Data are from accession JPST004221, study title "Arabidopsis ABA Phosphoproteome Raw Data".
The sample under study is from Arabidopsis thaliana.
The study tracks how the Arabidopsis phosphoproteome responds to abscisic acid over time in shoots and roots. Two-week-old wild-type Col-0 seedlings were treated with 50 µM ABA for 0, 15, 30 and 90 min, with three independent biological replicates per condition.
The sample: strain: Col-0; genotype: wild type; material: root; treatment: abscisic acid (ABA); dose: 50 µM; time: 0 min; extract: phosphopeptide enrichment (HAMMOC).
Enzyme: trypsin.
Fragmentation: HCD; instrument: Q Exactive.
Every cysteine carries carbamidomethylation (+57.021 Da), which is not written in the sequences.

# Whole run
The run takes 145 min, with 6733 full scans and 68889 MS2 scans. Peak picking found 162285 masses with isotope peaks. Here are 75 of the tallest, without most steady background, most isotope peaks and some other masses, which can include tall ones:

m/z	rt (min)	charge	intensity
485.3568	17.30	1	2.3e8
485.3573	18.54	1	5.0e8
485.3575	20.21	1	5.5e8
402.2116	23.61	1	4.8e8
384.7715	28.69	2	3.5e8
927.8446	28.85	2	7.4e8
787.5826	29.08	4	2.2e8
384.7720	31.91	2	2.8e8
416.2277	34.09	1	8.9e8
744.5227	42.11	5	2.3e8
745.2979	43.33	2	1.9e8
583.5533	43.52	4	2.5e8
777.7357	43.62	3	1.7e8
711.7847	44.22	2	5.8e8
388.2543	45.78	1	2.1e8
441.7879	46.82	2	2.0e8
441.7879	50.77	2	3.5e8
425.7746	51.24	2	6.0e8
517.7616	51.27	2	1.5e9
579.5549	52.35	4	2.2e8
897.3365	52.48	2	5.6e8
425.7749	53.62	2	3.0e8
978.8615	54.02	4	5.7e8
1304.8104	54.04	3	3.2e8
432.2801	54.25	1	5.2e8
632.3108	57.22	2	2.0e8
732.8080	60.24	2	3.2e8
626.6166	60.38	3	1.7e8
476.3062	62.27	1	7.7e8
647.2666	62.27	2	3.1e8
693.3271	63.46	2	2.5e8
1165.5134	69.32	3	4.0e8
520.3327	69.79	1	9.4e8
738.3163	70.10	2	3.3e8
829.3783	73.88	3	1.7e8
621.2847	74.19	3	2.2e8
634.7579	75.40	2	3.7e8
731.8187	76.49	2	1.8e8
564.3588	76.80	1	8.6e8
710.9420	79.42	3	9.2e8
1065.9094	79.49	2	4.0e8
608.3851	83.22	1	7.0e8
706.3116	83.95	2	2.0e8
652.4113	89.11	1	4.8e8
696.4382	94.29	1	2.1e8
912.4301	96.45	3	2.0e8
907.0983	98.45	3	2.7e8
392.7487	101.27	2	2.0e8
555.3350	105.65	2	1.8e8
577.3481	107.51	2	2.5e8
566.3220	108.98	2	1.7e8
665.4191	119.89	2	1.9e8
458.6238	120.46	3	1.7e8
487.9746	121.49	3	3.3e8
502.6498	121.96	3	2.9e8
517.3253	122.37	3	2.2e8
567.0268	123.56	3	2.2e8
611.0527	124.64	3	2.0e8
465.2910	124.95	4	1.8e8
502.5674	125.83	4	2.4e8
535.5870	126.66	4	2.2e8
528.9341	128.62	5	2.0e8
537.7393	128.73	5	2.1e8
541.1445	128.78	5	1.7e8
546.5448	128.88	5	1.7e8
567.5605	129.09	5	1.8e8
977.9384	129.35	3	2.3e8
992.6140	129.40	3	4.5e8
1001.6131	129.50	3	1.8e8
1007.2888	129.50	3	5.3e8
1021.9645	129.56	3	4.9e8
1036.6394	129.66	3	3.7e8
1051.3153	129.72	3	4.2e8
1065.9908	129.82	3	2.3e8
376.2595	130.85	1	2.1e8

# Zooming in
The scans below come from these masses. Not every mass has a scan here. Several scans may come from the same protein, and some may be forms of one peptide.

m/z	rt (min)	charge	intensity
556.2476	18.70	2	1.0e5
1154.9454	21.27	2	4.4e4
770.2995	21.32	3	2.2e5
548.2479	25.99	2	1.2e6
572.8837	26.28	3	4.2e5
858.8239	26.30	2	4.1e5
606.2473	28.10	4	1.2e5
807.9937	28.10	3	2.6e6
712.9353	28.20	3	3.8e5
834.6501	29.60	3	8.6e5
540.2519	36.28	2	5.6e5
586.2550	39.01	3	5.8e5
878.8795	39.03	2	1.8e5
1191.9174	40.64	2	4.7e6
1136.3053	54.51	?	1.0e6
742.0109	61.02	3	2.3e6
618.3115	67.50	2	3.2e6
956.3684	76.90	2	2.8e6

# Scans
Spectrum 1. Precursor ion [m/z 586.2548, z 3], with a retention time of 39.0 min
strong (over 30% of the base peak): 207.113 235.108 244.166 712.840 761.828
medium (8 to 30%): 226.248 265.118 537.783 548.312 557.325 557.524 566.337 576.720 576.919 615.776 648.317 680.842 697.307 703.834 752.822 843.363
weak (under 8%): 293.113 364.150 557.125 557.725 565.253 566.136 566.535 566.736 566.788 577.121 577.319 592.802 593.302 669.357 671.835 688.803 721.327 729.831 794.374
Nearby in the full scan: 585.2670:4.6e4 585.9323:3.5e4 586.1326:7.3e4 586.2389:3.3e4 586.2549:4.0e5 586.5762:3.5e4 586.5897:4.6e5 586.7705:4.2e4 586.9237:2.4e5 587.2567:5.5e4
Annotation: {"207.11": "a2", "235.11": "b2", "244.17": "y2", "265.12": "YT internal", "293.11": "YE internal", "364.15": "b3", "565.25": "y9^2", "566.79": "y10-H3PO4^2", "615.78": "y10^2", "648.32": "y11-H3PO4^2", "669.36": "y6-H3PO4", "697.31": "y11^2", "712.84": "y12-H3PO4^2", "729.83": "y12-CH4SO^2", "752.82": "y12-H2O^2", "761.83": "y12^2", "794.37": "y13-H3PO4^2", "843.36": "y13^2"}
Suggested sequence: AYEYTSM(ox)KS(ph)LNEPK
P(correct): 85%
Lower-ranked matches: AYEYTS(ph)M(ox)KSLNEPK (confidence 15%)
Too few site-determining ions to place the modification firmly.
Source protein: At2g30530/T6B20.12 (MADA4, O04342)

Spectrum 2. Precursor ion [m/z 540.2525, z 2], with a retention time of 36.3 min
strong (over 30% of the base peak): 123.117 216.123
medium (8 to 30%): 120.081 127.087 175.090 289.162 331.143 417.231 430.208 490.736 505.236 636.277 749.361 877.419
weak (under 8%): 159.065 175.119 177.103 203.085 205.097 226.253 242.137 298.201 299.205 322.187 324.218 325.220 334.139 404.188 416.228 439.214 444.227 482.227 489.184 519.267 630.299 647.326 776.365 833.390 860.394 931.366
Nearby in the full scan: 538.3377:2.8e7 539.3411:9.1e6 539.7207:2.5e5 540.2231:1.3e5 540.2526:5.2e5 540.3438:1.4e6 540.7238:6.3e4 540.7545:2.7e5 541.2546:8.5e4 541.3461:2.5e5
Annotation: {"175.09": "a2", "175.12": "y1", "203.09": "b2", "289.16": "y2", "331.14": "b3", "404.19": "y3", "430.21": "y7-H2O^2", "439.21": "y7^2", "444.23": "b4", "505.24": "y4", "636.28": "y5", "749.36": "y6", "860.39": "y7-NH3", "877.42": "y7"}
Suggested sequence: AMQLMTDNR
P(correct): 99%
Source protein: CBS domain-containing protein CBSX3, mitochondrial (CBSX3, Q9LEV3)

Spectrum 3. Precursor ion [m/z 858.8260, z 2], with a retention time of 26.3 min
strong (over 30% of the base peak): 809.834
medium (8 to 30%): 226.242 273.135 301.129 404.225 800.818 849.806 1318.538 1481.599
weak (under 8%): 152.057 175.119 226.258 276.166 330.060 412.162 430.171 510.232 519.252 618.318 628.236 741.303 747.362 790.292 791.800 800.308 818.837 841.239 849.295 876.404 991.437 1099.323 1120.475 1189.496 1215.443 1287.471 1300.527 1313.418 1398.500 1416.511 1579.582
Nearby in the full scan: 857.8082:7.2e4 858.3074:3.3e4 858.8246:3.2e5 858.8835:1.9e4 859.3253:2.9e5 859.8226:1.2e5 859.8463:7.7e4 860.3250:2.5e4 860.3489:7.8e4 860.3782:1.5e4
Annotation: {"175.12": "y1", "273.14": "a2", "276.17": "y2", "301.13": "b2", "404.23": "y3", "412.16": "b3-H2O", "430.17": "b3", "519.25": "y4", "618.32": "y5", "628.24": "b5-H3PO4", "741.30": "y12-H3PO4^2", "747.36": "y6", "790.29": "y12^2", "809.83": "precursor-H3PO4^2", "841.24": "b6", "876.40": "y7", "991.44": "y8", "1099.32": "b8", "1120.48": "y9", "1189.50": "y10-H3PO4", "1215.44": "b10-H3PO4", "1287.47": "y10", "1313.42": "b10", "1318.54": "y11-H3PO4", "1398.50": "y11-H2O", "1416.51": "y11", "1481.60": "y12-H3PO4", "1579.58": "y12"}
Suggested sequence: HYES(ph)EDEEVDQTR
P(correct): 99%
Source protein: Protein LEO1 homolog (VIP4, Q9FNQ0)

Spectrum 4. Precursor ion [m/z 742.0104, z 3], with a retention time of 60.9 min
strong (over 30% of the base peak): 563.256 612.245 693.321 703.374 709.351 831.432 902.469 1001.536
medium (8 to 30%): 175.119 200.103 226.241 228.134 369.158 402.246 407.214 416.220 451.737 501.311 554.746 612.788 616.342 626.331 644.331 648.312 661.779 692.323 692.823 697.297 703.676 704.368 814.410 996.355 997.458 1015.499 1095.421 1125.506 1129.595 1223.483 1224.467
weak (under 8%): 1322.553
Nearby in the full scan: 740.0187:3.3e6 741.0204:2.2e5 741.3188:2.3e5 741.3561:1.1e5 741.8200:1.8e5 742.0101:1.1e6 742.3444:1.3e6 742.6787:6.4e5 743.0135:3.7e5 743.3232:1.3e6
Annotation: {"175.12": "y1", "200.10": "AQ internal", "228.13": "VQ internal", "402.25": "y3", "407.21": "y7-H2O^2", "416.22": "y7^2", "451.74": "y8^2", "501.31": "y4", "563.26": "b10-H3PO4^2", "612.25": "b10^2", "612.79": "b11-H3PO4^2", "616.34": "y5", "648.31": "b12-H3PO4^2", "661.78": "b11^2", "697.30": "b12^2", "703.37": "y6", "709.35": "precursor-H3PO4^3", "814.41": "y7-NH3", "831.43": "y7", "902.47": "y8", "996.36": "b8", "1001.54": "y9", "1095.42": "b9", "1125.51": "b10-H3PO4", "1129.60": "y10", "1223.48": "b10", "1322.55": "b11"}
Suggested sequence: S(ph)PSEEKEEVQVAQSDVNIR
P(correct): 80%
Lower-ranked matches: SPS(ph)EEKEEVQVAQSDVNIR (confidence 20%)
Too few site-determining ions to place the modification firmly.
Source protein: Protein LEO1 homolog (VIP4, Q9FNQ0)

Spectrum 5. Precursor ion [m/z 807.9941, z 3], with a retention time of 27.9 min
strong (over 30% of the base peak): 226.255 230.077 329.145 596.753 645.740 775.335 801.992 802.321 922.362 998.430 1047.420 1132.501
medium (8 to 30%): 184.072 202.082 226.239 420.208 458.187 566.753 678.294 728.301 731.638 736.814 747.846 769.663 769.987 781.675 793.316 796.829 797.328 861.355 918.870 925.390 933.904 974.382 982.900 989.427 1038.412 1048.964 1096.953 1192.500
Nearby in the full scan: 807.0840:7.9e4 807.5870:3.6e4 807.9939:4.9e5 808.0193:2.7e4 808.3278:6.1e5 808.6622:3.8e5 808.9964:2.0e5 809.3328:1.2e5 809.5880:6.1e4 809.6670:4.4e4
Annotation: {"202.08": "a2", "230.08": "b2", "329.15": "b3", "420.21": "y4", "458.19": "b4", "566.75": "y10^2", "596.75": "b10-H3PO4^2", "645.74": "b10^2", "678.29": "y6", "728.30": "y12^2", "731.64": "y18^3", "747.85": "y13-H3PO4^2", "775.34": "precursor-H3PO4^3", "793.32": "y7", "796.83": "y13^2", "797.33": "y13^2+i", "801.99": "precursor-H2O^3", "802.32": "precursor-NH3^3", "861.36": "y14^2", "918.87": "y15^2", "922.36": "y8", "933.90": "y16-H3PO4^2", "974.38": "y16-NH3^2", "982.90": "y16^2", "998.43": "y17-H3PO4^2", "1038.41": "y17-H2O^2", "1047.42": "y17^2", "1096.95": "y18^2", "1132.50": "y10", "1192.50": "b10-H3PO4"}
Suggested sequence: NDVEQDEHRS(ph)PIEDEEGSEK
P(correct): 99%
Source protein: Protein LEO1 homolog (VIP4, Q9FNQ0)

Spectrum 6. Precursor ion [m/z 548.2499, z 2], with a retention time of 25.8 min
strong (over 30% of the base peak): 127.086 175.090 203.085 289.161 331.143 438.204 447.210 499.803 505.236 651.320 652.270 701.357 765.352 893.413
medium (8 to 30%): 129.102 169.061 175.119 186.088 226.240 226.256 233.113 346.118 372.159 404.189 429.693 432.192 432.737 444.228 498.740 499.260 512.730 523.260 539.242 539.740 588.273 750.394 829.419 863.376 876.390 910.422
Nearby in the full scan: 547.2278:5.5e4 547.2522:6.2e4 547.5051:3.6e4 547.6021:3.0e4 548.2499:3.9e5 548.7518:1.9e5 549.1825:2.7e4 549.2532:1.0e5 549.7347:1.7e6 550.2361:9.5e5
Compared with scan 2, the neutral mass is about 15.99 Da heavier. Shared peaks include that scan's b2, b3, b4, y1, y2, y3 and y4. Moved by the same mass, divided by the ion's charge: that scan's y5 to 652.27, y6 to 765.35, y7 to 893.41, y7^2 to 447.21.
Annotation: {"175.09": "a2", "175.12": "y1", "203.09": "b2", "289.16": "y2", "331.14": "b3", "404.19": "y3", "438.20": "y7-H2O^2", "444.23": "b4", "447.21": "y7^2", "505.24": "y4", "512.73": "y8^2", "539.24": "precursor-H2O^2", "539.74": "precursor-NH3^2", "588.27": "y5-CH4SO", "652.27": "y5", "701.36": "y6-CH4SO", "765.35": "y6", "829.42": "y7-CH4SO", "876.39": "y7-NH3", "893.41": "y7"}
Suggested sequence: AMQLM(ox)TDNR
P(correct): 99%
Source protein: CBS domain-containing protein CBSX3, mitochondrial (CBSX3, Q9LEV3)

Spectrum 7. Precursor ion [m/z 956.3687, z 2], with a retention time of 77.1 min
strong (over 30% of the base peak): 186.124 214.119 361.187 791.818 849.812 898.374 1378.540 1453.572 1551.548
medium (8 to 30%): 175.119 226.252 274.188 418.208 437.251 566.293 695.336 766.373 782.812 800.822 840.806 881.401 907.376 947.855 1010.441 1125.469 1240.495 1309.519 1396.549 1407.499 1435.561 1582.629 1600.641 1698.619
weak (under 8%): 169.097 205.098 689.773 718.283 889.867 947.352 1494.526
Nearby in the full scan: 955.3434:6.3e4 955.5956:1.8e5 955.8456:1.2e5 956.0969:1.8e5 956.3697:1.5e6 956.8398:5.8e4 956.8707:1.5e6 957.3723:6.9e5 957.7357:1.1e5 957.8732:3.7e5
Annotation: {"175.12": "y1", "186.12": "a2", "205.10": "FG internal", "214.12": "b2", "274.19": "y2", "361.19": "b3", "418.21": "b4", "437.25": "y3", "566.29": "y4", "695.34": "y5", "766.37": "y6", "800.82": "y14-H3PO4^2", "840.81": "y14-H2O^2", "849.81": "y14^2", "881.40": "y7", "907.38": "precursor-H3PO4^2", "947.86": "precursor-NH3^2", "1010.44": "y8", "1125.47": "y9", "1240.50": "y10", "1309.52": "y11-H3PO4", "1396.55": "y12-H3PO4", "1407.50": "y11", "1453.57": "y13-H3PO4", "1494.53": "y12", "1551.55": "y13", "1600.64": "y14-H3PO4", "1698.62": "y14"}
Suggested sequence: NVFGSS(ph)DDEDAEEYVR
P(correct): 99%
Source protein: Protein LEO1 homolog (VIP4, Q9FNQ0)

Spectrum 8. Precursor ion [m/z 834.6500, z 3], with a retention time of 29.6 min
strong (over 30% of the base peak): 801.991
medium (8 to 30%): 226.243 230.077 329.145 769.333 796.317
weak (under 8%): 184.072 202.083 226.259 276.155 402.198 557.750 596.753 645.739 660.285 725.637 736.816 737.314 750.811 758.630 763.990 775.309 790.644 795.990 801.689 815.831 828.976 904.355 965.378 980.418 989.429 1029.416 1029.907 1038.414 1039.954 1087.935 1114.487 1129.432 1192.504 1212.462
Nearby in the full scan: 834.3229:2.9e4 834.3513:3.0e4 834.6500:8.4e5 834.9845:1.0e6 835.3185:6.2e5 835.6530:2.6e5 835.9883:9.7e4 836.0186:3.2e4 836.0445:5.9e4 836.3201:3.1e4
Against scan 5, this peptide measures about 79.97 Da heavier. The peaks in common include that scan's b2, b3 and b10^2. Shifted by that mass: that scan's y10 to 1212.46.
Annotation: {"202.08": "a2", "230.08": "b2", "276.16": "y2", "329.15": "b3", "402.20": "y4-H3PO4", "557.75": "y10-H3PO4^2", "596.75": "b10-H3PO4^2", "645.74": "b10^2", "660.29": "y6-H3PO4", "750.81": "b12^2", "775.31": "y7-H3PO4", "801.99": "precursor-H3PO4^3", "828.98": "precursor-NH3^3", "904.36": "y8-H3PO4", "1038.41": "y17-H3PO4^2", "1114.49": "y10-H3PO4", "1129.43": "b19-H3PO4^2", "1192.50": "b10-H3PO4", "1212.46": "y10"}
Suggested sequence: NDVEQDEHRS(ph)PIEDEEGS(ph)EK
P(correct): 90%
Source protein: Protein LEO1 homolog (VIP4, Q9FNQ0)

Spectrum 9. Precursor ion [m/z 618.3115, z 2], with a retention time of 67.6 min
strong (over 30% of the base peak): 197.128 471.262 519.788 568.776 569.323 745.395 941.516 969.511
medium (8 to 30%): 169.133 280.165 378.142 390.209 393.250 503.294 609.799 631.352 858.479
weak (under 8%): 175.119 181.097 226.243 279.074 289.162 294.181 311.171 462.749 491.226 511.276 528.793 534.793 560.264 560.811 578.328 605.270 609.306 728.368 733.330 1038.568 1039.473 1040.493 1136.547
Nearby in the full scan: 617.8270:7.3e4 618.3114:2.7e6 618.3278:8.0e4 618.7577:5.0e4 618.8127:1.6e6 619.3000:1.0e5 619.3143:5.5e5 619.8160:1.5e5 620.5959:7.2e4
Annotation: {"169.13": "a2", "175.12": "y1", "197.13": "b2", "279.07": "PT(ph) internal", "280.17": "b3-H3PO4", "289.16": "y2", "378.14": "b3", "390.21": "y3", "393.25": "b4-H3PO4", "471.26": "y8-H3PO4^2", "491.23": "b4", "503.29": "y4", "519.79": "y9-H3PO4^2", "560.26": "y9-NH3^2", "568.78": "y9^2", "569.32": "precursor-H3PO4^2", "605.27": "b5", "609.31": "precursor-H2O^2", "609.80": "precursor-NH3^2", "631.35": "y5", "728.37": "y6-NH3", "733.33": "b6", "745.40": "y6", "858.48": "y7", "941.52": "y8-H3PO4", "1038.57": "y9-H3PO4", "1136.55": "y9"}
Suggested sequence: VPT(ph)INQLTNR
P(correct): 99%
Source protein: hypothetical protein (AT9943_LOCUS19509, A0A7G2F8U3)

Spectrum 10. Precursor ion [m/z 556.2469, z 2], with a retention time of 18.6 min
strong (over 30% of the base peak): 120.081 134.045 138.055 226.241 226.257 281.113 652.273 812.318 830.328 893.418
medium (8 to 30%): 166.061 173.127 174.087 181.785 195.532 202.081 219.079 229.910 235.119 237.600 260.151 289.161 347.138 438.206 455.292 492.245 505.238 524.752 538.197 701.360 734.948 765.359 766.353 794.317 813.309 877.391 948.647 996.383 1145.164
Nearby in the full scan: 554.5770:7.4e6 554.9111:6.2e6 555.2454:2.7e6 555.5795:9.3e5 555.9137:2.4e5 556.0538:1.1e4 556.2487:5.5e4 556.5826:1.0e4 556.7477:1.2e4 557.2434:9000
Compared with scan 6, the neutral mass is about 15.99 Da heavier. Recurring here: that scan's y2, y4, y5, y6 and y7. Moved by the same mass: that scan's b2 to 219.08, b3 to 347.14.
Annotation: {"219.08": "b2", "289.16": "y2", "347.14": "b3", "438.21": "y7-H2O^2", "505.24": "y4", "652.27": "y5", "701.36": "y6-CH4SO", "765.36": "y6", "893.42": "y7"}
Suggested sequence: AM(ox)QLM(ox)TDNR
P(correct): 99%
Source protein: CBS domain-containing protein CBSX3, mitochondrial (CBSX3, Q9LEV3)

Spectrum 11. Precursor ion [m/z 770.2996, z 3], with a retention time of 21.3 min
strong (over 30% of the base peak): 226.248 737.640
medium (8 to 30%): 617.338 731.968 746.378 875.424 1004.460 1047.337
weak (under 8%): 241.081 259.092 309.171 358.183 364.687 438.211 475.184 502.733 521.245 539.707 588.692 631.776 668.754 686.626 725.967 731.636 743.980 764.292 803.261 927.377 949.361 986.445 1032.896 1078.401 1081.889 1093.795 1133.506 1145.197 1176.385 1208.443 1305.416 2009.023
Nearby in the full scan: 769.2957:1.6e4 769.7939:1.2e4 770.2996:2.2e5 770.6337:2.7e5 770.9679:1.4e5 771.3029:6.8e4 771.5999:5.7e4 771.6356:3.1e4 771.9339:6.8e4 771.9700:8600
Annotation: {"241.08": "EE-H2O internal", "259.09": "EE internal", "309.17": "y6^2", "358.18": "b3", "364.69": "y7-H2O^2", "438.21": "y8^2", "475.18": "b8-H3PO4^2", "502.73": "y9^2", "521.25": "b4", "539.71": "b9-H3PO4^2", "588.69": "b9^2", "617.34": "y6", "631.78": "y11^2", "668.75": "b11-H3PO4^2", "737.64": "precursor-H3PO4^3", "746.38": "y7", "764.29": "precursor-H2O^3", "803.26": "b6", "875.42": "y8", "927.38": "y16-H3PO4^2", "949.36": "b8-H3PO4", "986.45": "y9-H2O", "1004.46": "y9", "1032.90": "b18-H3PO4^2", "1047.34": "b8", "1078.40": "b9-H3PO4", "1081.89": "b18^2", "1133.51": "y10", "1176.39": "b9", "1305.42": "b10"}
Suggested sequence: SNRYS(ph)DEDEEEEEGGRAEK
P(correct): 99%
Source protein: a variant or close relative of Protein LEO1 homolog (VIP4, Q9FNQ0)

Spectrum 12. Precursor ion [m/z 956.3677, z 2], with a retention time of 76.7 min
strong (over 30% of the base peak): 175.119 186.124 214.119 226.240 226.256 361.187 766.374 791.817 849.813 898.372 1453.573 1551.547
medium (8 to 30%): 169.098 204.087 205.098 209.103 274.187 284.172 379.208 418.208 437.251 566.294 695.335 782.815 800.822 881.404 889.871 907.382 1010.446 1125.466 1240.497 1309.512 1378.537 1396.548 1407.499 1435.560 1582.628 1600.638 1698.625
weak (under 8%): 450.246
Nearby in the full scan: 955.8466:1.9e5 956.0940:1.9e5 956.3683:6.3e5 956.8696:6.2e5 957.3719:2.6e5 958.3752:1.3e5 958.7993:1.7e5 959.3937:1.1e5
Same precursor as scan 7 and at about the same time. The peaks in common include scan 7's y7, y8, y9, y10, y11, y13, y14 and y14^2.
Annotation: {"175.12": "y1", "186.12": "a2", "205.10": "FG internal", "214.12": "b2", "274.19": "y2", "361.19": "b3", "418.21": "b4", "437.25": "y3", "566.29": "y4", "695.34": "y5", "766.37": "y6", "800.82": "y14-H3PO4^2", "849.81": "y14^2", "881.40": "y7", "907.38": "precursor-H3PO4^2", "1010.45": "y8", "1125.47": "y9", "1240.50": "y10", "1309.51": "y11-H3PO4", "1396.55": "y12-H3PO4", "1407.50": "y11", "1453.57": "y13-H3PO4", "1551.55": "y13", "1600.64": "y14-H3PO4", "1698.63": "y14"}
Suggested sequence: NVFGSS(ph)DDEDAEEYVR
P(correct): 99%
Source protein: Protein LEO1 homolog (VIP4, Q9FNQ0)

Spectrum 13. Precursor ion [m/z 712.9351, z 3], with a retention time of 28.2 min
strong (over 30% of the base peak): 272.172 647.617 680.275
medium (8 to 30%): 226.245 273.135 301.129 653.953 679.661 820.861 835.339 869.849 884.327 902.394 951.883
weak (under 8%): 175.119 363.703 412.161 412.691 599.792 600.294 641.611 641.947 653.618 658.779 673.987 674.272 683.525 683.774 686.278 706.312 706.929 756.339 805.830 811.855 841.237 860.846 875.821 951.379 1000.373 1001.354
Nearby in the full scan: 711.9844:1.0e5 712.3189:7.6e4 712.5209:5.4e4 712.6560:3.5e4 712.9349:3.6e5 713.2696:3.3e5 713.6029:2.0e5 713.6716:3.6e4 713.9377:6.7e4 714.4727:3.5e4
Against scan 3, this peptide measures about 420.15 Da heavier. Shared peaks include scan 3's b2, b6 and y1. Shifted by that mass, divided by the ion's charge: scan 3's y12^2 to 1000.37 (y15^2 here).
Annotation: {"175.12": "y1", "272.17": "y2", "273.14": "a2", "301.13": "b2", "363.70": "y6-H3PO4^2", "412.16": "b3-H2O", "412.69": "y6^2", "599.79": "y10-H3PO4^2", "600.29": "y10-H3PO4^2+i", "680.28": "precursor-H3PO4^3", "706.93": "precursor-H2O^3", "841.24": "b6", "869.85": "y14-H3PO4^2", "884.33": "b14-H3PO4^2", "951.38": "y15-H3PO4^2", "951.88": "y15-H3PO4^2+i", "1000.37": "y15^2", "1001.35": "b8-H3PO4"}
Suggested sequence: HYES(ph)EDEEVDQTRS(ph)PR
P(correct): 85%
Source protein: Protein LEO1 homolog (VIP4, Q9FNQ0)

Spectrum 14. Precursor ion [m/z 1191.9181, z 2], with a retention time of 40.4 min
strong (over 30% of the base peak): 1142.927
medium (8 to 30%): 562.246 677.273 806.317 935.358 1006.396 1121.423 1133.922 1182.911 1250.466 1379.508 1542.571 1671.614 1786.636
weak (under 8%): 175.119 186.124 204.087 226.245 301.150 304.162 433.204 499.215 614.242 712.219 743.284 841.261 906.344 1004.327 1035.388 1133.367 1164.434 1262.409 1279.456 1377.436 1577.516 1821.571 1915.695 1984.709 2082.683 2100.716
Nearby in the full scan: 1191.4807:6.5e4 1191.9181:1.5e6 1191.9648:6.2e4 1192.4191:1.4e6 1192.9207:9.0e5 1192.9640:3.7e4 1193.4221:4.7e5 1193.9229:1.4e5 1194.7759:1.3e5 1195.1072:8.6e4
Annotation: {"175.12": "y1", "186.12": "b2", "301.15": "b3", "304.16": "y2", "433.20": "y3", "499.22": "b5-H3PO4", "562.25": "y4", "614.24": "b6-H3PO4", "677.27": "y5", "712.22": "b6", "743.28": "b7-H3PO4", "806.32": "y6", "841.26": "b7", "906.34": "b8-H3PO4", "935.36": "y7", "1004.33": "b8", "1006.40": "y8", "1035.39": "b9-H3PO4", "1121.42": "y9", "1133.37": "b9", "1142.93": "precursor-H3PO4^2", "1164.43": "b10-H3PO4", "1182.91": "precursor-H2O^2", "1250.47": "y10", "1262.41": "b10", "1279.46": "b11-H3PO4", "1377.44": "b11", "1379.51": "y11", "1542.57": "y12", "1577.52": "b13", "1671.61": "y13", "1786.64": "y14", "1821.57": "b15", "1915.70": "y15", "1984.71": "y16-H3PO4", "2082.68": "y16"}
Suggested sequence: GKDS(ph)EDEYEEDAEEDEEER
P(correct): 99%
Source protein: Protein LEO1 homolog (VIP4, Q9FNQ0)

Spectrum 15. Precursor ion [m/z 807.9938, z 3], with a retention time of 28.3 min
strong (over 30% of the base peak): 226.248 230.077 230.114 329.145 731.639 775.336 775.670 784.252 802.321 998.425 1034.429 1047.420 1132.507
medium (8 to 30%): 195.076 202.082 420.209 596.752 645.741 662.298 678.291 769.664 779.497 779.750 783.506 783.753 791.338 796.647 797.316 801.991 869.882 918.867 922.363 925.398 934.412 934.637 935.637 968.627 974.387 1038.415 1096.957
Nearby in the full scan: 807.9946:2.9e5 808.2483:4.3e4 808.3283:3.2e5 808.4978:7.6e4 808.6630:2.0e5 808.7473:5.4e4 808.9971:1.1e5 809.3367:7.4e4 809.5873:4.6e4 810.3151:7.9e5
Same precursor as scan 5 and at about the same time. Shared peaks include that scan's y4, y6, y8, y10, y15^2, y17^2, y18^2 and y18^3.
Annotation: {"202.08": "a2", "230.08": "b2", "329.15": "b3", "420.21": "y4", "596.75": "b10-H3PO4^2", "645.74": "b10^2", "678.29": "y6", "731.64": "y18^3", "775.34": "precursor-H3PO4^3", "775.67": "precursor-H3PO4^3+i", "801.99": "precursor-H2O^3", "802.32": "precursor-NH3^3", "869.88": "y15-H3PO4^2", "918.87": "y15^2", "922.36": "y8", "974.39": "y16-NH3^2", "998.43": "y17-H3PO4^2", "1038.42": "y17-H2O^2", "1047.42": "y17^2", "1096.96": "y18^2", "1132.51": "y10"}
Suggested sequence: NDVEQDEHRS(ph)PIEDEEGSEK
P(correct): 90%
Source protein: Protein LEO1 homolog (VIP4, Q9FNQ0)

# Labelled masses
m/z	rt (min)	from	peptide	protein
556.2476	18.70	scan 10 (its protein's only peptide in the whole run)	AM(ox)QLM(ox)TDNR	CBSX3 (rests on one peptide)
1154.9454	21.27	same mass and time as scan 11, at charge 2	SNRYS(ph)DEDEEEEEGGRAEK	a variant or close relative of VIP4
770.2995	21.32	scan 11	SNRYS(ph)DEDEEEEEGGRAEK	a variant or close relative of VIP4
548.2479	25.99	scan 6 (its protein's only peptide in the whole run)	AMQLM(ox)TDNR	CBSX3 (rests on one peptide)
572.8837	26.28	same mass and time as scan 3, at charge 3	HYES(ph)EDEEVDQTR	VIP4
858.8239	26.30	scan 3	HYES(ph)EDEEVDQTR	VIP4
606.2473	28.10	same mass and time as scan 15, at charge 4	NDVEQDEHRS(ph)PIEDEEGSEK	VIP4
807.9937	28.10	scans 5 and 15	NDVEQDEHRS(ph)PIEDEEGSEK	VIP4
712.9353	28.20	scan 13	HYES(ph)EDEEVDQTRS(ph)PR	VIP4
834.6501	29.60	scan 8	NDVEQDEHRS(ph)PIEDEEGS(ph)EK	VIP4
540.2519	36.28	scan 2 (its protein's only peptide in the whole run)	AMQLMTDNR	CBSX3 (rests on one peptide)
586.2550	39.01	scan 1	AYEYTSM(ox)KS(ph)LNEPK (site uncertain)	MADA4
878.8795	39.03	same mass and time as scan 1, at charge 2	AYEYTSM(ox)KS(ph)LNEPK (site uncertain)	MADA4
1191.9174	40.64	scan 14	GKDS(ph)EDEYEEDAEEDEEER	VIP4
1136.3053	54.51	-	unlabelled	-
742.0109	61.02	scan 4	S(ph)PSEEKEEVQVAQSDVNIR (site uncertain)	VIP4
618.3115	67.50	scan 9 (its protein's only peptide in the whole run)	VPT(ph)INQLTNR	hypothetical protein (A0A7G2F8U3) (rests on one peptide)
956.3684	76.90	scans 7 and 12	NVFGSS(ph)DDEDAEEYVR	VIP4

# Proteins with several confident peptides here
- Scans 3, 4, 5, 7, 8, 11, 12, 13, 14 and 15: 7 peptides of Protein LEO1 homolog (VIP4, Q9FNQ0) or of its close relatives.